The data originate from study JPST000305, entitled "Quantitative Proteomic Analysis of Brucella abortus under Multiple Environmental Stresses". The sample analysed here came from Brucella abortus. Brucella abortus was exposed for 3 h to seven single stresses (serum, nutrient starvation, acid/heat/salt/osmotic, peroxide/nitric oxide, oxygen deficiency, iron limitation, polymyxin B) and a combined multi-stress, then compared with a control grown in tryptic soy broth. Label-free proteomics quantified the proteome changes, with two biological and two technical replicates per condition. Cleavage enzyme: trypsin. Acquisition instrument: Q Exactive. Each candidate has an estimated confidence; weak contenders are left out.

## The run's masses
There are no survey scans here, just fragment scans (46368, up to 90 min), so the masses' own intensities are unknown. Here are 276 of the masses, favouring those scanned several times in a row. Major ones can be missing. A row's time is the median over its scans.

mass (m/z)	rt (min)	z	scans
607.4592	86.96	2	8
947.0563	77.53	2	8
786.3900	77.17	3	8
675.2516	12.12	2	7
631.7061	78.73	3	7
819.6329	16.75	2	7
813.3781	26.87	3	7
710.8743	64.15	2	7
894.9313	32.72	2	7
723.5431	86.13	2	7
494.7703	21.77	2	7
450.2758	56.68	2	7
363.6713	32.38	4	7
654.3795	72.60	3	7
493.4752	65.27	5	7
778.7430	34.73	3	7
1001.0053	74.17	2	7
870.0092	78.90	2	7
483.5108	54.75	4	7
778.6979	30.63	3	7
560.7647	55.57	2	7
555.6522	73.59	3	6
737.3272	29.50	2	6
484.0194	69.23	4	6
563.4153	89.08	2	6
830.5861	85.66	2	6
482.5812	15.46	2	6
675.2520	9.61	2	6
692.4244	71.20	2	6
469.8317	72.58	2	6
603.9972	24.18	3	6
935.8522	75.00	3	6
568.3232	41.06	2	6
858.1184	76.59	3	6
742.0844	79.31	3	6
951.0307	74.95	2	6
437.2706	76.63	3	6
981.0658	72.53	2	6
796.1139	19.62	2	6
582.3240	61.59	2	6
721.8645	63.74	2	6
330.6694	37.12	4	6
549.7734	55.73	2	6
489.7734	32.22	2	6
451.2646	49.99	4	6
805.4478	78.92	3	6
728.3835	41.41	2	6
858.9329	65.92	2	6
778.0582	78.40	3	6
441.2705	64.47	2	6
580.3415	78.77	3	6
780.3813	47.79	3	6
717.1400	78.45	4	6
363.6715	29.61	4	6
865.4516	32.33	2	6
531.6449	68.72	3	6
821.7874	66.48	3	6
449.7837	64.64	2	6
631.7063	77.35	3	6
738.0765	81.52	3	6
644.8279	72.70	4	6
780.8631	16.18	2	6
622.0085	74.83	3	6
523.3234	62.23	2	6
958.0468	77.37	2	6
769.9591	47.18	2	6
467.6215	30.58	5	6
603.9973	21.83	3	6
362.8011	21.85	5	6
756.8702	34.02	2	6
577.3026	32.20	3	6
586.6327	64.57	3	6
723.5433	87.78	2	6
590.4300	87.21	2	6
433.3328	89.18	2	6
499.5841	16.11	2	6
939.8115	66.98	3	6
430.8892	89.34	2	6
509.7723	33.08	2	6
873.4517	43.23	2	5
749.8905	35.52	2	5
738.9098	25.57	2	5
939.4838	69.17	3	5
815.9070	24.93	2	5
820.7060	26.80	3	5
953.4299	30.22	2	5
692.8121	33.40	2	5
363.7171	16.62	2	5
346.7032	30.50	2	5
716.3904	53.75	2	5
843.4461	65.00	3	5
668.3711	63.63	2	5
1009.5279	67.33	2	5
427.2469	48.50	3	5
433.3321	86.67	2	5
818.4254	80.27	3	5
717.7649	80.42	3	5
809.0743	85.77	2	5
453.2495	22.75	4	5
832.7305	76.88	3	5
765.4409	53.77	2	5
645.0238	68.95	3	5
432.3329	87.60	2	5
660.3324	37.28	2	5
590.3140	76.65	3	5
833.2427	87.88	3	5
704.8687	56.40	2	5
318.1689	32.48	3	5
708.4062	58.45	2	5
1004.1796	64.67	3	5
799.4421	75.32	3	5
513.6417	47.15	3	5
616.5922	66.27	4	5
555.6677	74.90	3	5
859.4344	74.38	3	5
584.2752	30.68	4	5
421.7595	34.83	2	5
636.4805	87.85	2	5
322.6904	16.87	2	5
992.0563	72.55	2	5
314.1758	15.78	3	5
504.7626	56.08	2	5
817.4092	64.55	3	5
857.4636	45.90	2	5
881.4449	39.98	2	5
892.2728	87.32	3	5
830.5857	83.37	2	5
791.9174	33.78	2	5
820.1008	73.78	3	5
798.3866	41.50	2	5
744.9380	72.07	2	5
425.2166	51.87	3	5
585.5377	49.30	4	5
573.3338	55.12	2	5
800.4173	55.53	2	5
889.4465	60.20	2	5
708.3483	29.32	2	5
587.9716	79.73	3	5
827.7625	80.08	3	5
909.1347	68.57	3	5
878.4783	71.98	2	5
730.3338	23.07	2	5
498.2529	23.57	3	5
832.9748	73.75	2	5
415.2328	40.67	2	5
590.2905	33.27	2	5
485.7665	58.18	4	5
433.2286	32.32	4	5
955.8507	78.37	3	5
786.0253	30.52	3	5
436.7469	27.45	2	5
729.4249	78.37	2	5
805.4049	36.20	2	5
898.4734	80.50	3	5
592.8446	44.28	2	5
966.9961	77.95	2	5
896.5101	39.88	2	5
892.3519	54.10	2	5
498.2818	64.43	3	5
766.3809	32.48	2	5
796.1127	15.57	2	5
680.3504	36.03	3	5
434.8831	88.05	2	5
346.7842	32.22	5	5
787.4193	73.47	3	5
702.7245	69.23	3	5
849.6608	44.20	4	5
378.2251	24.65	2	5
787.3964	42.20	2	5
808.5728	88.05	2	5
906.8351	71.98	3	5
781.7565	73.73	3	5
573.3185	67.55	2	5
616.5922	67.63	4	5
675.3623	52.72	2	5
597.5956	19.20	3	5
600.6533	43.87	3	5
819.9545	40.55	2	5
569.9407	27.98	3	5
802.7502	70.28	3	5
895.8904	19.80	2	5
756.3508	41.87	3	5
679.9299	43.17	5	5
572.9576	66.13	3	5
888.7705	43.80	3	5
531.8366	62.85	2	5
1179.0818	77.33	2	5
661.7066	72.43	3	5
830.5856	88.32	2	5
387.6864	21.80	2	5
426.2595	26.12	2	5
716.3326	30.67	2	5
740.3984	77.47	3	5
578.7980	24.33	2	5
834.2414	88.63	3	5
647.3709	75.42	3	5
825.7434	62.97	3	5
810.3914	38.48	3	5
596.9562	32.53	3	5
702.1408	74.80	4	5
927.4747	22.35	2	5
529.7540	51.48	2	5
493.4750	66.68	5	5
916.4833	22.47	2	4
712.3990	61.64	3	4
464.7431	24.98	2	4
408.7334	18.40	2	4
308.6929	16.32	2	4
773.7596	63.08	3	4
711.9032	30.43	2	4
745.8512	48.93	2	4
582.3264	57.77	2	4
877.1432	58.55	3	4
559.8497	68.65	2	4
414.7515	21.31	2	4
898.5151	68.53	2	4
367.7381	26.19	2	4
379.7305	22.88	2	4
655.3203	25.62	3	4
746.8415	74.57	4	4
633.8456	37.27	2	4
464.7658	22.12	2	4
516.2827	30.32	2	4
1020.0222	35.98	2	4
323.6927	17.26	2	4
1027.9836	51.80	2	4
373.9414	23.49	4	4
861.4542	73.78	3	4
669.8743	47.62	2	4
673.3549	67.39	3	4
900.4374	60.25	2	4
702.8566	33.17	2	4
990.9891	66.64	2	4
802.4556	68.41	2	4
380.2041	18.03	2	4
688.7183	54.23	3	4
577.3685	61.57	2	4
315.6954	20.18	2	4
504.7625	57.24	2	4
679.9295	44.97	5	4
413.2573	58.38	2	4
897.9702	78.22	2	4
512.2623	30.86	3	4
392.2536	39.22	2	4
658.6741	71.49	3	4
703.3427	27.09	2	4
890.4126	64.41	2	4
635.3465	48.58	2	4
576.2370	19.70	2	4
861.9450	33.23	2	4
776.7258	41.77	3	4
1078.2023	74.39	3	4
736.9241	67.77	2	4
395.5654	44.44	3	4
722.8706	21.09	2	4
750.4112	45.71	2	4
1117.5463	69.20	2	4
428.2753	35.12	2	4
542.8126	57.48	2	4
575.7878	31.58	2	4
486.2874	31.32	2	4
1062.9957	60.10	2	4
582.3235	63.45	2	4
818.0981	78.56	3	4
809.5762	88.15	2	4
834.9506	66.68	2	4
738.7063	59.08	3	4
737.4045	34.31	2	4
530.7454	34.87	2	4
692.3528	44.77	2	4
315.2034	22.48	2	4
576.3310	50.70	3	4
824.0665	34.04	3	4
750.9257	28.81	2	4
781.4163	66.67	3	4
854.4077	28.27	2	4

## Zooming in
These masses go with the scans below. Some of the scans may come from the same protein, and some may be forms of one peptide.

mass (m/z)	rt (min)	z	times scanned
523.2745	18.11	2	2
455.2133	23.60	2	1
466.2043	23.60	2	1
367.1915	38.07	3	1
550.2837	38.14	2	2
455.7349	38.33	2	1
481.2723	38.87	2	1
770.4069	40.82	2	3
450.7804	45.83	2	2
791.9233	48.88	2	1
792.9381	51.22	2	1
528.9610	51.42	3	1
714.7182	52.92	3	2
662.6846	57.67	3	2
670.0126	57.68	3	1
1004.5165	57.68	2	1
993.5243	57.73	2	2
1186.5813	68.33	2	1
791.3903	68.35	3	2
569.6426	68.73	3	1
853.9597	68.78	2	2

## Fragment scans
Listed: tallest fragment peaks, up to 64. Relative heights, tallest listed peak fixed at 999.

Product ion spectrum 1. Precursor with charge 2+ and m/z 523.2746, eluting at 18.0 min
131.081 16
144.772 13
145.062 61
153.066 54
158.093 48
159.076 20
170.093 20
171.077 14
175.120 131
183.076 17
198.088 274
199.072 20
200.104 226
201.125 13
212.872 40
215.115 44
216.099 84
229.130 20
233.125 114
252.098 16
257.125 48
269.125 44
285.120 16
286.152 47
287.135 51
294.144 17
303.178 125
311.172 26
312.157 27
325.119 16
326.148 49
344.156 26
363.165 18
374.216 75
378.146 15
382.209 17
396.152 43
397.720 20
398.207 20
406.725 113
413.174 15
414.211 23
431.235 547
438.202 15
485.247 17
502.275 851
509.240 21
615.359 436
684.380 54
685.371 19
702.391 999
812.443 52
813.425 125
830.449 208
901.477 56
Labelled peaks: y(1) at 175.120, y(3) at 303.178, y(4) at 374.216, y(5) at 431.235, y(6) at 502.275, y(7) at 615.359, y(8) at 702.391, y(9) at 830.449, b(2) at 145.062, b(3) at 216.099, b(4) at 344.156, y(1)-NH3 at 158.093, y(2)-NH3 at 229.130, y(3)-NH3 at 286.152, y(5)-NH3 at 414.211, y(6)-NH3 at 485.247, y(8)-H2O at 684.380, y(8)-NH3 at 685.371, y(9)-H2O at 812.443, y(9)-NH3 at 813.425, y(9)-H2O++ at 406.725, b(3)-H2O at 198.088, b(4)-H2O at 326.148, SA-CO internal at 131.081, SA internal at 159.076, AQ internal at 200.104, SL internal at 201.125, AGAG internal at 257.125, SAQ-H2O internal at 269.125, SAQ internal at 287.135
ID: GSAQSLAGAGAR
Certainty: near certain
Alternative assignments: n/a
From: Adenosylhomocysteinase (ahcY, Q57AG3)

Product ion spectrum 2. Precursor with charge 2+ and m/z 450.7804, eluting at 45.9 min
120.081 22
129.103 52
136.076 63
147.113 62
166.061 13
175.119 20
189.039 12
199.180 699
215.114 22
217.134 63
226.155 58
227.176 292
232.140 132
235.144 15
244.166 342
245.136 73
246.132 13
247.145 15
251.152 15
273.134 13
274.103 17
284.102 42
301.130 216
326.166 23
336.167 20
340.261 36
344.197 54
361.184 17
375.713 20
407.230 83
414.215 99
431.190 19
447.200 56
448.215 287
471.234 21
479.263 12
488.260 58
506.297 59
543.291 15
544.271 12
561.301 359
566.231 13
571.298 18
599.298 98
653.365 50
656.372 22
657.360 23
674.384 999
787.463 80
Labelled peaks: y(1) at 175.119, y(2) at 232.140, y(3) at 361.184, y(4) at 448.215, y(5) at 561.301, y(6) at 674.384, y(7) at 787.463, b(2) at 227.176, b(3) at 340.261, y(2)-NH3 at 215.114, y(4)-NH3 at 431.190, y(5)-H2O at 543.291, y(5)-NH3 at 544.271, y(6)-H2O at 656.372, y(6)-NH3 at 657.360, a(2) at 199.180, SEG internal at 274.103
ID: LILLSEGR
Certainty: near certain
Alternative assignments: n/a
From: Adenosylhomocysteinase (ahcY, Q57AG3)
Likely interfering peptide: YHIGQPFVYPK, charge 3, m/z 450.24; its peaks: y(1) at 147.113, y(2) at 244.166, b(2) at 301.130, y(3) at 407.230, b(3) at 414.215, b(4) at 471.234, y(4) at 506.297, b(5) at 599.298, y(5) at 653.365

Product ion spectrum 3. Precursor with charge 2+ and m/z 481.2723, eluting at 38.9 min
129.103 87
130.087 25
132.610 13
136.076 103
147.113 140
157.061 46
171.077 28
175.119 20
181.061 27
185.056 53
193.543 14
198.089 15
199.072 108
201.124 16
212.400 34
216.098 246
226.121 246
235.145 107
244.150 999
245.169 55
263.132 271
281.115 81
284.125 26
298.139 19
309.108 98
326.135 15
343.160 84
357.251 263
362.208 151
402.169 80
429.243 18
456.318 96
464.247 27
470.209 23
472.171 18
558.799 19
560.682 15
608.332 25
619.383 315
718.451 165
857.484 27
Labelled peaks: y(1) at 147.113, y(3) at 357.251, y(4) at 456.318, y(5) at 619.383, y(6) at 718.451, b(3) at 343.160, y(1)-H2O at 129.103, y(1)-NH3 at 130.087, b(3)-NH3 at 326.135, a(2) at 216.098, VYV internal at 362.208, imm Y at 136.076
ID: NEVYVLPK
Certainty: near certain
Alternative assignments: n/a
From: Adenosylhomocysteinase (ahcY, Q57AG3)

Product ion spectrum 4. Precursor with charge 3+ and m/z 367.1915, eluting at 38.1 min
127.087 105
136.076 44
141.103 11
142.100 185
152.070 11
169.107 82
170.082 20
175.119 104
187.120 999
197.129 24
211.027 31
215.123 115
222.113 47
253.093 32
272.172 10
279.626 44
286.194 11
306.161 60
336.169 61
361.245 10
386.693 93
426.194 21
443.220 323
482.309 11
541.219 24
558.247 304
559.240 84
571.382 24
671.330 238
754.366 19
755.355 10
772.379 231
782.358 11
Labelled peaks: y(1) at 175.119, y(2) at 306.161, y(3) at 443.220, y(3)++ at 222.113, y(4) at 558.247, y(4)++ at 279.626, y(5) at 671.330, y(5)++ at 336.169, y(6) at 772.379, y(6)++ at 386.693, y(3)-NH3 at 426.194, y(4)-NH3 at 541.219, y(6)-H2O at 754.366, y(6)-NH3 at 755.355, DH internal at 253.093
ID: DVITIDHMR
Certainty: near certain
Alternative assignments: n/a
From: Adenosylhomocysteinase (ahcY, Q57AG3)

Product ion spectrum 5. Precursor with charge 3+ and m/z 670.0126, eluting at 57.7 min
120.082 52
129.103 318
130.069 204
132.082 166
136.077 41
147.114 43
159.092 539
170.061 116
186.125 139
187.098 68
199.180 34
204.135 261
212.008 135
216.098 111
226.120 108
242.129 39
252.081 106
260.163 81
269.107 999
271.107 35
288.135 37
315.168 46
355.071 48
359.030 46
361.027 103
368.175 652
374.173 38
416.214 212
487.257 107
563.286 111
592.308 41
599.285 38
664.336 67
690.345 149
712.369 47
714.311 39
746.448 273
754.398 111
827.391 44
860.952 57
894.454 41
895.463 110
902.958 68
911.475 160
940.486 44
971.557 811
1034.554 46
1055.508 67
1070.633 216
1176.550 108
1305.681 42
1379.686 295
Labelled peaks: y(1) at 147.114, y(2) at 204.135, y(4) at 416.214, y(5) at 563.286, y(6) at 714.311, y(7) at 827.391, y(8) at 940.486, y(9) at 1055.508, y(12) at 1379.686, y(12)++ at 690.345, y(13)++ at 754.398, y(15)++ at 860.952, y(16)++ at 911.475, b(2) at 288.135, b(15)++ at 902.958, y(1)-H2O at 129.103, y(2)-H2O at 186.125, precursor-NH3+++ at 664.336, TNV internal at 315.168, imm F at 120.082, imm W at 159.092
ID: WTNVKPQVDLIEFPDGK and a sodium ion in place of a proton (+21.982 Da), position not fixed by the fragments
Certainty: very likely
Alternative assignments: n/a
From: Adenosylhomocysteinase (ahcY, Q57AG3)

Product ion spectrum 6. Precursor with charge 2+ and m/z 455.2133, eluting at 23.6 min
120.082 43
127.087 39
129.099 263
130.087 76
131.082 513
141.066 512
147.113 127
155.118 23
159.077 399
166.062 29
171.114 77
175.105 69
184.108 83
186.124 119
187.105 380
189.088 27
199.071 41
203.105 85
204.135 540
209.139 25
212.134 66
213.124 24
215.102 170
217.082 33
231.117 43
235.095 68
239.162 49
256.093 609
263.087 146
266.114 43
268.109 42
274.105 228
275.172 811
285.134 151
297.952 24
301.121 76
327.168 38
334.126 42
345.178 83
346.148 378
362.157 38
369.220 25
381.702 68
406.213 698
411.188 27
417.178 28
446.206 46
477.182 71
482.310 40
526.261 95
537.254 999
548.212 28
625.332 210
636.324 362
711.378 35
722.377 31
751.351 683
Labelled peaks: y(1) at 147.113, y(2) at 204.135, y(3) at 275.172, y(4) at 406.213, y(5) at 537.254, y(6) at 636.324, y(7) at 751.351, b(2) at 159.077, b(3) at 274.105, y(1)-NH3 at 130.087, y(2)-H2O at 186.124, b(2)-H2O at 141.066, b(3)-H2O at 256.093, a(2) at 131.082, precursor-H2O++ at 446.206, TD-CO internal at 189.088, TD-H2O internal at 199.071, DV internal at 215.102, TD internal at 217.082, VM internal at 231.117, MM-CO internal at 235.095, MM internal at 263.087, MMA internal at 334.126, VMM internal at 362.157, DVMM internal at 477.182
ID: GTDVMMAGK
Certainty: near certain
Alternative assignments: n/a
From: Adenosylhomocysteinase (ahcY, Q57AG3)

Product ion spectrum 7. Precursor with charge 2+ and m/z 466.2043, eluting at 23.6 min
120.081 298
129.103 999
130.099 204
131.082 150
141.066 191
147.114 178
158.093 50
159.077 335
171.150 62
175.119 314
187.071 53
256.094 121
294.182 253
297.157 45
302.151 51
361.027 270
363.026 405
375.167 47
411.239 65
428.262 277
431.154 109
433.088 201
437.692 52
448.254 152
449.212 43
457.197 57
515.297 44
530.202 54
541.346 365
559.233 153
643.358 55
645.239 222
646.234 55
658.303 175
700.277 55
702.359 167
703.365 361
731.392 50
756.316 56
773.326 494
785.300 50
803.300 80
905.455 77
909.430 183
Labelled peaks: none
ID: none found

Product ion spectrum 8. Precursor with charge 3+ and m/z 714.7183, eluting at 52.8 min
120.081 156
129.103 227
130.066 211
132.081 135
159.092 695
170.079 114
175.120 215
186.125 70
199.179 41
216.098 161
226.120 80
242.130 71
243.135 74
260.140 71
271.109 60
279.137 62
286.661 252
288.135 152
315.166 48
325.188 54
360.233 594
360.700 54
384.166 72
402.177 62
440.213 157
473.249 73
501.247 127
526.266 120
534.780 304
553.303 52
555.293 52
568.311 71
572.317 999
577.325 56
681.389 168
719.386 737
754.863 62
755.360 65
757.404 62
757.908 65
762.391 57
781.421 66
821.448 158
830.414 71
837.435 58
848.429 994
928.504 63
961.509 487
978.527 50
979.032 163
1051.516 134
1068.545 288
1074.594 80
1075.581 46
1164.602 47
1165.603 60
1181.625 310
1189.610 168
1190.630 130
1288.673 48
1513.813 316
Against scan 5, the neutral mass is about 134.12 Da heavier. Shared peaks include that scan's b(2). Moved by the same mass: scan 5's y(6) to 848.429 (y(7) here), y(7) to 961.509 (y(8) here), y(8) to 1074.594 (y(9) here), y(9) to 1189.610 (y(10) here), y(12) to 1513.813 (y(13) here).
Labelled peaks: y(1) at 175.120, y(3) at 360.233, y(5) at 572.317, y(5)++ at 286.661, y(6) at 719.386, y(7) at 848.429, y(8) at 961.509, y(9) at 1074.594, y(10) at 1189.610, y(11) at 1288.673, y(13) at 1513.813, y(13)++ at 757.404, y(14)++ at 821.448, y(17)++ at 978.527, b(2) at 288.135, b(3) at 402.177, b(4) at 501.247, b(9) at 1068.545, b(9)++ at 534.780, b(10) at 1181.625, y(5)-NH3 at 555.293, y(7)-H2O at 830.414, b(3)-H2O at 384.166, b(7)-NH3 at 837.435, b(9)-NH3 at 1051.516, b(9)-NH3++ at 526.266, b(10)-NH3 at 1164.602, a(2) at 260.140, a(4) at 473.249, GK internal at 186.125, TN internal at 216.098, PQ internal at 226.120, IE internal at 243.135, TNV internal at 315.166, PQV internal at 325.188, PQVD internal at 440.213, imm F at 120.081, imm W at 159.092, y(13)++ M+1 at 757.908, b(10)-NH3 M+1 at 1165.603
ID: WTNVKPQVDLIEFPDGKR
Certainty: near certain
Alternative assignments: n/a
From: Adenosylhomocysteinase (ahcY, Q57AG3)

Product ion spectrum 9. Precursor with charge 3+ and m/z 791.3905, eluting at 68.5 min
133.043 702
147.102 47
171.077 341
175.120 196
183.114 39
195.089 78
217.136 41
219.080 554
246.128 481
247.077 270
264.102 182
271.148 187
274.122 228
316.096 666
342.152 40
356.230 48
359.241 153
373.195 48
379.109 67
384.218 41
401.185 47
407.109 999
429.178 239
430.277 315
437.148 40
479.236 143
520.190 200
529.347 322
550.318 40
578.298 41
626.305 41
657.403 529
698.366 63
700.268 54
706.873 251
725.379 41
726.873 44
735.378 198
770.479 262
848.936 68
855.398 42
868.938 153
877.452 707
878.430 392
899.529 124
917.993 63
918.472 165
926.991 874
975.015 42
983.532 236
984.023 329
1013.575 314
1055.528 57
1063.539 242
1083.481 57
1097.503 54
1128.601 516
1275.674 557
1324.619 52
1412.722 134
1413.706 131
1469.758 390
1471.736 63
Labelled peaks: y(1) at 175.120, y(3) at 359.241, y(4) at 430.277, y(5) at 529.347, y(6) at 657.403, y(7) at 770.479, y(8) at 899.529, y(9) at 1013.575, y(10) at 1128.601, y(11) at 1275.674, y(12) at 1412.722, y(12)++ at 706.873, y(13) at 1469.758, y(13)++ at 735.378, y(15)++ at 848.936, y(16)++ at 877.452, y(17)++ at 926.991, y(18)++ at 983.532, y(19)++ at 1063.539, b(2) at 247.077, b(3) at 407.109, b(4) at 520.190, b(10) at 1097.503, y(12)-NH3++ at 698.366, y(13)-NH3++ at 726.873, y(16)-NH3++ at 868.938, y(17)-H2O++ at 917.993, y(17)-NH3++ at 918.472, y(18)-NH3++ at 975.015, a(2) at 219.080, a(3) at 379.109, GH internal at 195.089, C[+57.0215]I-CO internal at 246.128, C[+57.0215]I internal at 274.122, imm C(cam) at 133.043
ID: DMC[+57.0215]IVGNIGHFDNEIQVAALR
Certainty: near certain
Alternative assignments: n/a
From: Adenosylhomocysteinase (ahcY, Q57AG3)

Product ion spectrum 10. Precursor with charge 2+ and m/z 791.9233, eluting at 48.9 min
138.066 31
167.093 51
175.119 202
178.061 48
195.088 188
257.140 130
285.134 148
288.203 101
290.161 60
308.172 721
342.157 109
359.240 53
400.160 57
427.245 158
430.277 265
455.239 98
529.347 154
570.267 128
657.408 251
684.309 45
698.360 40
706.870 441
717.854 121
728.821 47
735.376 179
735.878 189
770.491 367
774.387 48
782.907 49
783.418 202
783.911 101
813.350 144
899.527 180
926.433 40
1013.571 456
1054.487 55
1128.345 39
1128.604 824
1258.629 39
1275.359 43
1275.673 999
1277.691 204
Against scan 9, this peptide measures about 789.32 Da lighter. The peaks in common include scan 9's y(6), y(7), y(8), y(9), y(10), y(11), y(12)++ and y(13)++.
Labelled peaks: y(1) at 175.119, y(2) at 288.203, y(3) at 359.240, y(4) at 430.277, y(5) at 529.347, y(6) at 657.408, y(7) at 770.491, y(8) at 899.527, y(9) at 1013.571, y(10) at 1128.604, y(11) at 1275.673, y(12)++ at 706.870, y(13)++ at 735.376, b(3) at 308.172, b(4) at 455.239, b(5) at 570.267, b(6) at 684.309, b(7) at 813.350, b(8) at 926.433, b(9) at 1054.487, y(11)-NH3 at 1258.629, y(12)-NH3++ at 698.360, b(3)-H2O at 290.161, a(4) at 427.245, precursor-H2O++ at 782.907, precursor-NH3++ at 783.418, GH-CO internal at 167.093, GH internal at 195.088, HF-CO internal at 257.140, HF internal at 285.134, GHF internal at 342.157, HFD internal at 400.160, y(13)++ M+1 at 735.878
ID: IGHFDNEIQVAALR
Certainty: near certain
Alternative assignments: n/a
From: Adenosylhomocysteinase (ahcY, Q57AG3)

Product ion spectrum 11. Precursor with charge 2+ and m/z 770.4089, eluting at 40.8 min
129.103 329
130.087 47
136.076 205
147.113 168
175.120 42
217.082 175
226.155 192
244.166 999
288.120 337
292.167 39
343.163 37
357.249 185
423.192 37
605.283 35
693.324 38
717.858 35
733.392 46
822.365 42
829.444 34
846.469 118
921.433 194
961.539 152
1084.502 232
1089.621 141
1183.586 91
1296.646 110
Relative to scan 3, the neutral mass is about 578.27 Da heavier. The peaks in common include that scan's y(1) and y(3). Shifted by that mass: that scan's b(3) to 921.433 (b(8) here).
Labelled peaks: y(1) at 147.113, y(2) at 244.166, y(3) at 357.249, y(8) at 961.539, y(9) at 1089.621, b(2) at 217.082, b(3) at 288.120, b(6) at 693.324, b(7) at 822.365, b(8) at 921.433, b(9) at 1084.502, b(11) at 1296.646, y(1)-H2O at 129.103, y(1)-NH3 at 130.087, y(2)-H2O at 226.155, YK internal at 292.167, NEV internal at 343.163, imm Y at 136.076
ID: TDAYKNEVYVLPK
Certainty: near certain
Alternative assignments: n/a
From: Adenosylhomocysteinase (ahcY, Q57AG3)

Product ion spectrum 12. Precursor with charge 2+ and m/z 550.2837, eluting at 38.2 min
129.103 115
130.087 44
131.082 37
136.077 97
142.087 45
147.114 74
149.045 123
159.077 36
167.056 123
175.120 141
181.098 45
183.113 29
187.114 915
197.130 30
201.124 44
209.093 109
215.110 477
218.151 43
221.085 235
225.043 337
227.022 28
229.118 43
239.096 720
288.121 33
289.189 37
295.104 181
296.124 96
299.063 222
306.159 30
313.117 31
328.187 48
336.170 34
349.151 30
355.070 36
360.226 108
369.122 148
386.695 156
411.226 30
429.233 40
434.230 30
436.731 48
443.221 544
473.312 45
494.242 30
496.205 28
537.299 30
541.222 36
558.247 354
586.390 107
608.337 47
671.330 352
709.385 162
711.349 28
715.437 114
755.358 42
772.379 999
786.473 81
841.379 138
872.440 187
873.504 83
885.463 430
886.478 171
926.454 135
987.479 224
The same neutral mass as scan 4, in a different charge state and at about the same time. Shared peaks include that scan's y(1), y(2), y(3), y(4), y(5), y(5)++, y(6) and y(6)++.
Labelled peaks: y(1) at 175.120, y(2) at 306.159, y(3) at 443.221, y(4) at 558.247, y(5) at 671.330, y(5)++ at 336.170, y(6) at 772.379, y(6)++ at 386.695, y(7) at 885.463, b(3) at 328.187, b(4) at 429.233, y(4)-NH3 at 541.222, y(6)-NH3 at 755.358, y(7)-H2O++ at 434.230, b(4)-H2O at 411.226
ID: DVITIDHMR
Certainty: near certain
Alternative assignments: n/a
From: Adenosylhomocysteinase (ahcY, Q57AG3)

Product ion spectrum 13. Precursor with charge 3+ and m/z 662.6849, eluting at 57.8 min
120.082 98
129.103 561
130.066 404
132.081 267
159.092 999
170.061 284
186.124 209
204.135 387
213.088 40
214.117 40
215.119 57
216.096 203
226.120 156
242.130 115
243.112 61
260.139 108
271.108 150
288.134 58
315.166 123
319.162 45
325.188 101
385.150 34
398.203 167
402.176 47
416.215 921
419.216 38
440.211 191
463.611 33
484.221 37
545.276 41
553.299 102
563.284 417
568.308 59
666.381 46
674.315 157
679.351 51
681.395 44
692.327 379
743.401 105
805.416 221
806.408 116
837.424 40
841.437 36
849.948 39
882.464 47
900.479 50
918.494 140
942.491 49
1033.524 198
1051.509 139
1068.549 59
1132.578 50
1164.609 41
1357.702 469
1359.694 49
Compared with scan 5, the neutral mass is about 21.98 Da lighter. The peaks in common include that scan's b(2), y(2), y(4) and y(5). Shifted by that mass: scan 5's y(6) to 692.327, y(7) to 805.416, y(8) to 918.494, y(9) to 1033.524, y(12) to 1357.702.
Labelled peaks: y(2) at 204.135, y(3) at 319.162, y(4) at 416.215, y(5) at 563.284, y(6) at 692.327, y(7) at 805.416, y(8) at 918.494, y(9) at 1033.524, y(10) at 1132.578, y(12) at 1357.702, y(12)++ at 679.351, y(13)++ at 743.401, y(15)++ at 849.948, y(16)++ at 900.479, b(2) at 288.134, b(3) at 402.176, b(9) at 1068.549, y(1)-H2O at 129.103, y(2)-H2O at 186.124, y(4)-H2O at 398.203, y(5)-H2O at 545.276, y(6)-H2O at 674.315, y(15)-NH3++ at 841.437, b(3)-NH3 at 385.150, b(4)-NH3 at 484.221, b(7)-NH3 at 837.424, b(7)-NH3++ at 419.216, b(9)-NH3 at 1051.509, b(10)-NH3 at 1164.609, a(2) at 260.139, PD internal at 213.088, NV internal at 214.117, TN internal at 216.096, PQ internal at 226.120, TNV internal at 315.166, PQV internal at 325.188, PQVD internal at 440.211, PQVDL internal at 553.299, PQVDLI internal at 666.381, imm F at 120.082, imm W at 159.092
ID: WTNVKPQVDLIEFPDGK
Certainty: near certain
Alternative assignments: n/a
From: Adenosylhomocysteinase (ahcY, Q57AG3)

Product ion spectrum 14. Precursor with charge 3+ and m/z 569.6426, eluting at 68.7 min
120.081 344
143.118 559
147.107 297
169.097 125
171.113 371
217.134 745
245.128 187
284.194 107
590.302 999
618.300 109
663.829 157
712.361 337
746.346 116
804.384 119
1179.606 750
Labelled peaks: y(11) at 1179.606, y(11)++ at 590.302, y(12)++ at 663.829, y(13)++ at 712.361, b(2) at 171.113, b(3) at 284.194, a(2) at 143.118, PA internal at 169.097, PF-CO internal at 217.134, PF internal at 245.128, imm F at 120.081
ID: GLLPFPAINVNDSVTK with a sodium ion in place of a proton (+21.982 Da); the site is not settled
Certainty: toss-up
Alternative assignments: n/a
From: Adenosylhomocysteinase (ahcY, Q57AG3), if the peptide is right

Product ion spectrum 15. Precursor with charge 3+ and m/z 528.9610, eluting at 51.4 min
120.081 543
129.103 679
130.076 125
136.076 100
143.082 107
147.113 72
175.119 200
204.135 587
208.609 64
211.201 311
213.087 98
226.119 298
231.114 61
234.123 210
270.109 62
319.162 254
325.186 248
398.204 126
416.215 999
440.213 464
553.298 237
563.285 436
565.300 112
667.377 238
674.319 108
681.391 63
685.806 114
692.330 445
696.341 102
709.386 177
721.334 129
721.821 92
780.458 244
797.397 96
Compared with scan 13, this peptide measures about 401.17 Da lighter. Shared peaks include that scan's y(2), y(3), y(4), y(5) and y(6). Shifted by that mass: scan 13's b(9) to 667.377 (b(6) here).
Labelled peaks: y(1) at 147.113, y(2) at 204.135, y(3) at 319.162, y(4) at 416.215, y(4)++ at 208.609, y(5) at 563.285, y(6) at 692.330, b(6) at 667.377, b(7) at 780.458, y(1)-H2O at 129.103, y(4)-H2O at 398.204, y(6)-H2O at 674.319, b(6)-H2O++ at 325.186, PD internal at 213.087, PQ internal at 226.119, PDG internal at 270.109, PQVD internal at 440.213, PQVDL internal at 553.298, imm F at 120.081
ID: VKPQVDLIEFPDGK
Certainty: near certain
Alternative assignments: n/a
From: Adenosylhomocysteinase (ahcY, Q57AG3)

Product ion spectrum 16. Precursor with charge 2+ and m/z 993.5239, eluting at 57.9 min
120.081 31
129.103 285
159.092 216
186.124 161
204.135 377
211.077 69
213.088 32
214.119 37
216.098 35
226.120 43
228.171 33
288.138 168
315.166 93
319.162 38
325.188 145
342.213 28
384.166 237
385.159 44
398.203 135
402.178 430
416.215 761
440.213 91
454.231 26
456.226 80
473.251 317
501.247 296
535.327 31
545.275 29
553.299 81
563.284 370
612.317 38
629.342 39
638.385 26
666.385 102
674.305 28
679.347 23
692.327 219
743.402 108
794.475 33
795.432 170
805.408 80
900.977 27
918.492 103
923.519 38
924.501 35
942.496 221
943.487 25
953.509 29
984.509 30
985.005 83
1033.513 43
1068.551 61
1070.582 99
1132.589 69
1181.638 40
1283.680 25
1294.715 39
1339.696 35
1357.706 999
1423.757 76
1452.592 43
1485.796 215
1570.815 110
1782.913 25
The same neutral mass as scan 13, in a different charge state and at about the same time. Shared peaks include scan 13's y(6), y(7), y(8), y(9), y(10), y(12), y(12)++ and y(13)++.
Labelled peaks: y(2) at 204.135, y(3) at 319.162, y(4) at 416.215, y(5) at 563.284, y(6) at 692.327, y(7) at 805.408, y(8) at 918.492, y(9) at 1033.513, y(10) at 1132.589, y(12) at 1357.706, y(12)++ at 679.347, y(13) at 1485.796, y(13)++ at 743.402, b(2) at 288.138, b(3) at 402.178, b(4) at 501.247, b(5) at 629.342, b(8) at 953.509, b(9) at 1068.551, b(10) at 1181.638, b(11) at 1294.715, b(12) at 1423.757, b(13) at 1570.815, b(15) at 1782.913, y(1)-H2O at 129.103, y(2)-H2O at 186.124, y(4)-H2O at 398.203, y(5)-H2O at 545.275, y(12)-H2O at 1339.696, b(3)-H2O at 384.166, b(5)-NH3 at 612.317, a(4) at 473.251, precursor-H2O++ at 984.509, precursor-NH3++ at 985.005, PD internal at 213.088, NV internal at 214.119, TN internal at 216.098, PQ internal at 226.120, VK internal at 228.171, TNV internal at 315.166, PQV internal at 325.188, NVK internal at 342.213, PQVD internal at 440.213, PQVDL internal at 553.299, PQVDLI internal at 666.385, imm F at 120.081, imm W at 159.092
ID: WTNVKPQVDLIEFPDGK
Certainty: near certain
Alternative assignments: n/a
From: Adenosylhomocysteinase (ahcY, Q57AG3)

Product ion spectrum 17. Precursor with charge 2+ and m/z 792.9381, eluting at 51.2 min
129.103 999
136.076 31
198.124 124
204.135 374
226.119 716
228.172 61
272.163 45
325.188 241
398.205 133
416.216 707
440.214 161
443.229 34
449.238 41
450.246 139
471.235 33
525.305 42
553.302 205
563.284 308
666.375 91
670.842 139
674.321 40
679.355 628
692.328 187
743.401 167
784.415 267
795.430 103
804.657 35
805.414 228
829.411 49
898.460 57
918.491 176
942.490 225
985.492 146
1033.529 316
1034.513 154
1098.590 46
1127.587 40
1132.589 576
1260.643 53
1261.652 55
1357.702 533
Same neutral mass as scan 15, at another charge and at about the same time. The peaks in common include that scan's y(2), y(4), y(5) and y(6).
Labelled peaks: y(2) at 204.135, y(4) at 416.216, y(5) at 563.284, y(6) at 692.328, y(7) at 805.414, y(8) at 918.491, y(9) at 1033.529, y(10) at 1132.589, y(11) at 1260.643, y(12) at 1357.702, y(12)++ at 679.355, y(13)++ at 743.401, b(2) at 228.172, y(1)-H2O at 129.103, y(4)-H2O at 398.205, y(6)-H2O at 674.321, y(12)-NH3++ at 670.842, precursor-NH3++ at 784.415, PQ-CO internal at 198.124, PQ internal at 226.119, PQV internal at 325.188, PQVD internal at 440.214, PQVDL internal at 553.302, y(11) M+1 at 1261.652
ID: VKPQVDLIEFPDGK
Certainty: near certain
Alternative assignments: n/a
From: Adenosylhomocysteinase (ahcY, Q57AG3)

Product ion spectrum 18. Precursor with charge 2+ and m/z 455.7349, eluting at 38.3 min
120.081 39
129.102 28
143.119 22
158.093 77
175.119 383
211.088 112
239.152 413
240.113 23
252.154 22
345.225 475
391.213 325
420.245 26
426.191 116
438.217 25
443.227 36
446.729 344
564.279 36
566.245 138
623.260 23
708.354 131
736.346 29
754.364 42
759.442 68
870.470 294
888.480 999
Labelled peaks: y(1) at 175.119, y(3) at 345.225, y(7) at 759.442, b(5) at 566.245, b(6) at 623.260, b(7) at 736.346, y(1)-NH3 at 158.093, y(4)-NH3 at 443.227, a(7) at 708.354, precursor-H2O++ at 446.729
ID: ESLVDGIR, carrying a sodium ion in place of a proton (+21.982 Da) at an undetermined site
Certainty: very likely
Alternative assignments: n/a
From: Adenosylhomocysteinase (ahcY, Q57AG3)

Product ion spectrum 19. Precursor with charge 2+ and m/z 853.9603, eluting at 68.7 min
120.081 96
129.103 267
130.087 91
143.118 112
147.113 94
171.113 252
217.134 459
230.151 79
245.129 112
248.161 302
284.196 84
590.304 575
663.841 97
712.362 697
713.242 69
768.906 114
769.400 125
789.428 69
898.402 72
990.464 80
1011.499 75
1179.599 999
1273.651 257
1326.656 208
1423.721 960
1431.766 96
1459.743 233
Labelled peaks: y(1) at 147.113, y(2) at 248.161, y(9) at 1011.499, y(11) at 1179.599, y(11)++ at 590.304, y(12) at 1326.656, y(12)++ at 663.841, y(13) at 1423.721, y(13)++ at 712.362, y(14)++ at 768.906, b(2) at 171.113, b(3) at 284.196, b(12) at 1273.651, b(14) at 1459.743, y(1)-H2O at 129.103, y(1)-NH3 at 130.087, y(2)-H2O at 230.151, a(2) at 143.118, a(14) at 1431.766, PF-CO internal at 217.134, PF internal at 245.129, imm F at 120.081
ID: GLLPFPAINVNDSVTK + a sodium ion in place of a proton (+21.982 Da) (site open)
Certainty: very likely
Alternative assignments: n/a
From: Adenosylhomocysteinase (ahcY, Q57AG3)

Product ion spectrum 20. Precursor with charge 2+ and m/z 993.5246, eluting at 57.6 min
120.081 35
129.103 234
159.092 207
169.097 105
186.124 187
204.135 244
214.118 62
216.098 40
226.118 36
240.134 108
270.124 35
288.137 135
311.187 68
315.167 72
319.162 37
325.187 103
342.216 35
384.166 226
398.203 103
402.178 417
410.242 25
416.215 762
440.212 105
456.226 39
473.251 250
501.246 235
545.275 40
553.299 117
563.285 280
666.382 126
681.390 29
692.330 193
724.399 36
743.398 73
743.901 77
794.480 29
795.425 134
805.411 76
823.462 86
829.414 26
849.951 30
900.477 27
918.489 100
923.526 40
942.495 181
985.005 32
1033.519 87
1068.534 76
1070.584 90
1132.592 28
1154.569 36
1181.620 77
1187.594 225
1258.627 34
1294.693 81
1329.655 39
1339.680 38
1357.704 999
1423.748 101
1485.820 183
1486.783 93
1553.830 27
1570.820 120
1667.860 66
The same precursor as scan 16 and at about the same time. The peaks in common include that scan's y(6), y(7), y(8), y(9), y(10), y(12), y(13) and y(13)++.
Labelled peaks: y(2) at 204.135, y(3) at 319.162, y(4) at 416.215, y(5) at 563.285, y(6) at 692.330, y(7) at 805.411, y(8) at 918.489, y(9) at 1033.519, y(10) at 1132.592, y(12) at 1357.704, y(13) at 1485.820, y(13)++ at 743.398, y(15)++ at 849.951, y(16)++ at 900.477, b(2) at 288.137, b(3) at 402.178, b(4) at 501.246, b(9) at 1068.534, b(10) at 1181.620, b(11) at 1294.693, b(12) at 1423.748, b(13) at 1570.820, b(14) at 1667.860, y(1)-H2O at 129.103, y(2)-H2O at 186.124, y(4)-H2O at 398.203, y(5)-H2O at 545.275, y(12)-H2O at 1339.680, b(2)-H2O at 270.124, b(3)-H2O at 384.166, b(13)-NH3 at 1553.830, a(4) at 473.251, precursor-NH3++ at 985.005, NV internal at 214.118, TN internal at 216.098, PQ internal at 226.118, TNV internal at 315.167, PQV internal at 325.187, NVK internal at 342.216, PQVD internal at 440.212, PQVDL internal at 553.299, PQVDLI internal at 666.382, imm F at 120.081, imm W at 159.092, y(13)++ M+1 at 743.901
ID: WTNVKPQVDLIEFPDGK
Certainty: near certain
Alternative assignments: n/a
From: Adenosylhomocysteinase (ahcY, Q57AG3)

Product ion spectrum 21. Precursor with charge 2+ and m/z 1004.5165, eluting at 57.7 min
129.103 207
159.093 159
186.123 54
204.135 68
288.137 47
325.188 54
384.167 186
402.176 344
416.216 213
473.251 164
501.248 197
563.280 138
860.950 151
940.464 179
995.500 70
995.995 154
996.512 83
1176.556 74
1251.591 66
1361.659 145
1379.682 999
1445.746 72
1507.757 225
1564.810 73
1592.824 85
Same neutral mass as scan 5, at another charge and at about the same time. Shared peaks include that scan's b(2), y(2), y(4), y(5), y(12) and y(15)++.
Labelled peaks: y(2) at 204.135, y(4) at 416.216, y(5) at 563.280, y(8) at 940.464, y(12) at 1379.682, y(13) at 1507.757, y(15)++ at 860.950, b(2) at 288.137, b(3) at 402.176, b(4) at 501.248, b(12) at 1445.746, b(13) at 1592.824, y(1)-H2O at 129.103, y(2)-H2O at 186.123, y(12)-H2O at 1361.659, b(3)-H2O at 384.167, a(4) at 473.251, a(13) at 1564.810, precursor-H2O++ at 995.500, precursor-NH3++ at 995.995, PQV internal at 325.188, imm W at 159.093
ID: WTNVKPQVDLIEFPDGK, carrying a sodium ion in place of a proton (+21.982 Da) at an undetermined site
Certainty: very likely
Alternative assignments: n/a
From: Adenosylhomocysteinase (ahcY, Q57AG3)

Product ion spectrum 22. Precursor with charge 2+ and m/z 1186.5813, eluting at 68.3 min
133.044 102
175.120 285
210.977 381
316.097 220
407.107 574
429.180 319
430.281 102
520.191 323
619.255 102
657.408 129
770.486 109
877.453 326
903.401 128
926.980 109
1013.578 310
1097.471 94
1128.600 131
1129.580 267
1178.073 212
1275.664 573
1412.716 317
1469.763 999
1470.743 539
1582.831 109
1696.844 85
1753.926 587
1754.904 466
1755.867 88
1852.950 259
The same neutral mass as scan 9, in a different charge state and at about the same time. The peaks in common include scan 9's y(7), y(9), y(10), y(11), y(12), y(13), y(16)++ and y(17)++.
Labelled peaks: y(1) at 175.120, y(4) at 430.281, y(6) at 657.408, y(7) at 770.486, y(9) at 1013.578, y(10) at 1128.600, y(11) at 1275.664, y(12) at 1412.716, y(13) at 1469.763, y(14) at 1582.831, y(15) at 1696.844, y(16) at 1753.926, y(16)++ at 877.453, y(17) at 1852.950, y(17)++ at 926.980, b(3) at 407.107, b(4) at 520.191, b(5) at 619.255, b(8) at 903.401, b(10) at 1097.471, precursor-NH3++ at 1178.073, imm C(cam) at 133.044
ID: DMC[+57.0215]IVGNIGHFDNEIQVAALR
Certainty: near certain
Alternative assignments: n/a
From: Adenosylhomocysteinase (ahcY, Q57AG3)

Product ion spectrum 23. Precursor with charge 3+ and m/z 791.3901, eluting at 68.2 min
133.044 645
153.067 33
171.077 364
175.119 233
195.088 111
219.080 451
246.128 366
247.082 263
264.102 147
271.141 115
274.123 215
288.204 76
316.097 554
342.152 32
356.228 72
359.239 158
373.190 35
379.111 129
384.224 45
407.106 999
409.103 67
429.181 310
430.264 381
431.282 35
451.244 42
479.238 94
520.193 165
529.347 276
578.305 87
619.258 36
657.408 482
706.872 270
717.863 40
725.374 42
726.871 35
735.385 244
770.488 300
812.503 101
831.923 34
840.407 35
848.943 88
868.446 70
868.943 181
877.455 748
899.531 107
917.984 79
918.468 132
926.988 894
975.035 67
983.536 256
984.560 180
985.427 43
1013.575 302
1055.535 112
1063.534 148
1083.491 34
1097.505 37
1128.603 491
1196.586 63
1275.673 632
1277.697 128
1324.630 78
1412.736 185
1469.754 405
Same neutral mass as scan 22, at another charge and at about the same time. Recurring here: scan 22's y(7), y(9), y(10), y(11), y(12), y(13), y(16)++ and y(17)++.
Labelled peaks: y(1) at 175.119, y(2) at 288.204, y(3) at 359.239, y(5) at 529.347, y(6) at 657.408, y(7) at 770.488, y(8) at 899.531, y(9) at 1013.575, y(10) at 1128.603, y(11) at 1275.673, y(12) at 1412.736, y(12)++ at 706.872, y(13) at 1469.754, y(13)++ at 735.385, y(15)++ at 848.943, y(16)++ at 877.455, y(17)++ at 926.988, y(18)++ at 983.536, y(19)++ at 1063.534, b(3) at 407.106, b(4) at 520.193, b(5) at 619.258, y(13)-NH3++ at 726.871, y(16)-H2O++ at 868.446, y(16)-NH3++ at 868.943, y(17)-H2O++ at 917.984, y(17)-NH3++ at 918.468, a(2) at 219.080, a(3) at 379.111, GH internal at 195.088, C[+57.0215]I-CO internal at 246.128, VGN internal at 271.141, C[+57.0215]I internal at 274.123, C[+57.0215]IV internal at 373.190, IVGN internal at 384.224, imm C(cam) at 133.044
ID: DMC[+57.0215]IVGNIGHFDNEIQVAALR
Certainty: near certain
Alternative assignments: n/a
From: Adenosylhomocysteinase (ahcY, Q57AG3)

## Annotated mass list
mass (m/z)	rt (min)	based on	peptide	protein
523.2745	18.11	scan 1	GSAQSLAGAGAR	ahcY
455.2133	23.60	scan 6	GTDVMMAGK	ahcY
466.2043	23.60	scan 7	unknown	-
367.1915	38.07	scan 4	DVITIDHMR	ahcY
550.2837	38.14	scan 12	DVITIDHMR	ahcY
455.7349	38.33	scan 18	ESLVDGIR and a sodium ion in place of a proton (+21.982 Da), position not fixed by the fragments	ahcY
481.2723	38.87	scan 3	NEVYVLPK	ahcY
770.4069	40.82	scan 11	TDAYKNEVYVLPK	ahcY
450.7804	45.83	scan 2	LILLSEGR	ahcY
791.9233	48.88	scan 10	IGHFDNEIQVAALR	ahcY
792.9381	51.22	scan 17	VKPQVDLIEFPDGK	ahcY
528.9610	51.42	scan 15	VKPQVDLIEFPDGK	ahcY
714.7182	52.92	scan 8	WTNVKPQVDLIEFPDGKR	ahcY
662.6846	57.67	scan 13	WTNVKPQVDLIEFPDGK	ahcY
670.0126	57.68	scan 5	WTNVKPQVDLIEFPDGK + a sodium ion in place of a proton (+21.982 Da) (site open)	ahcY
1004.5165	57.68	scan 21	WTNVKPQVDLIEFPDGK with a sodium ion in place of a proton (+21.982 Da); the site is not settled	ahcY
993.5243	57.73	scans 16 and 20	WTNVKPQVDLIEFPDGK	ahcY
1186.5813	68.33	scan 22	DMC[+57.0215]IVGNIGHFDNEIQVAALR	ahcY
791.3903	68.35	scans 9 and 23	DMC[+57.0215]IVGNIGHFDNEIQVAALR	ahcY
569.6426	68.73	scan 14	GLLPFPAINVNDSVTK with a sodium ion in place of a proton (+21.982 Da); the site is not settled (only a guess)	ahcY, if the peptide is right
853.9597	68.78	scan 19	GLLPFPAINVNDSVTK, carrying a sodium ion in place of a proton (+21.982 Da) at an undetermined site	ahcY

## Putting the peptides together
- Scans 1, 2, 3, 4, 5, 6, 8, 9, 10, 11, 12, 13, 15, 16, 17, 18, 19, 20, 21, 22 and 23: 13 peptides of Adenosylhomocysteinase (ahcY, Q57AG3). These scans cover residues 207-222, 233-240, 242-250, 263-274, 316-324, 328-348, 352-377 and 410-422 of its 466 residues. Scan 14 may belong here too.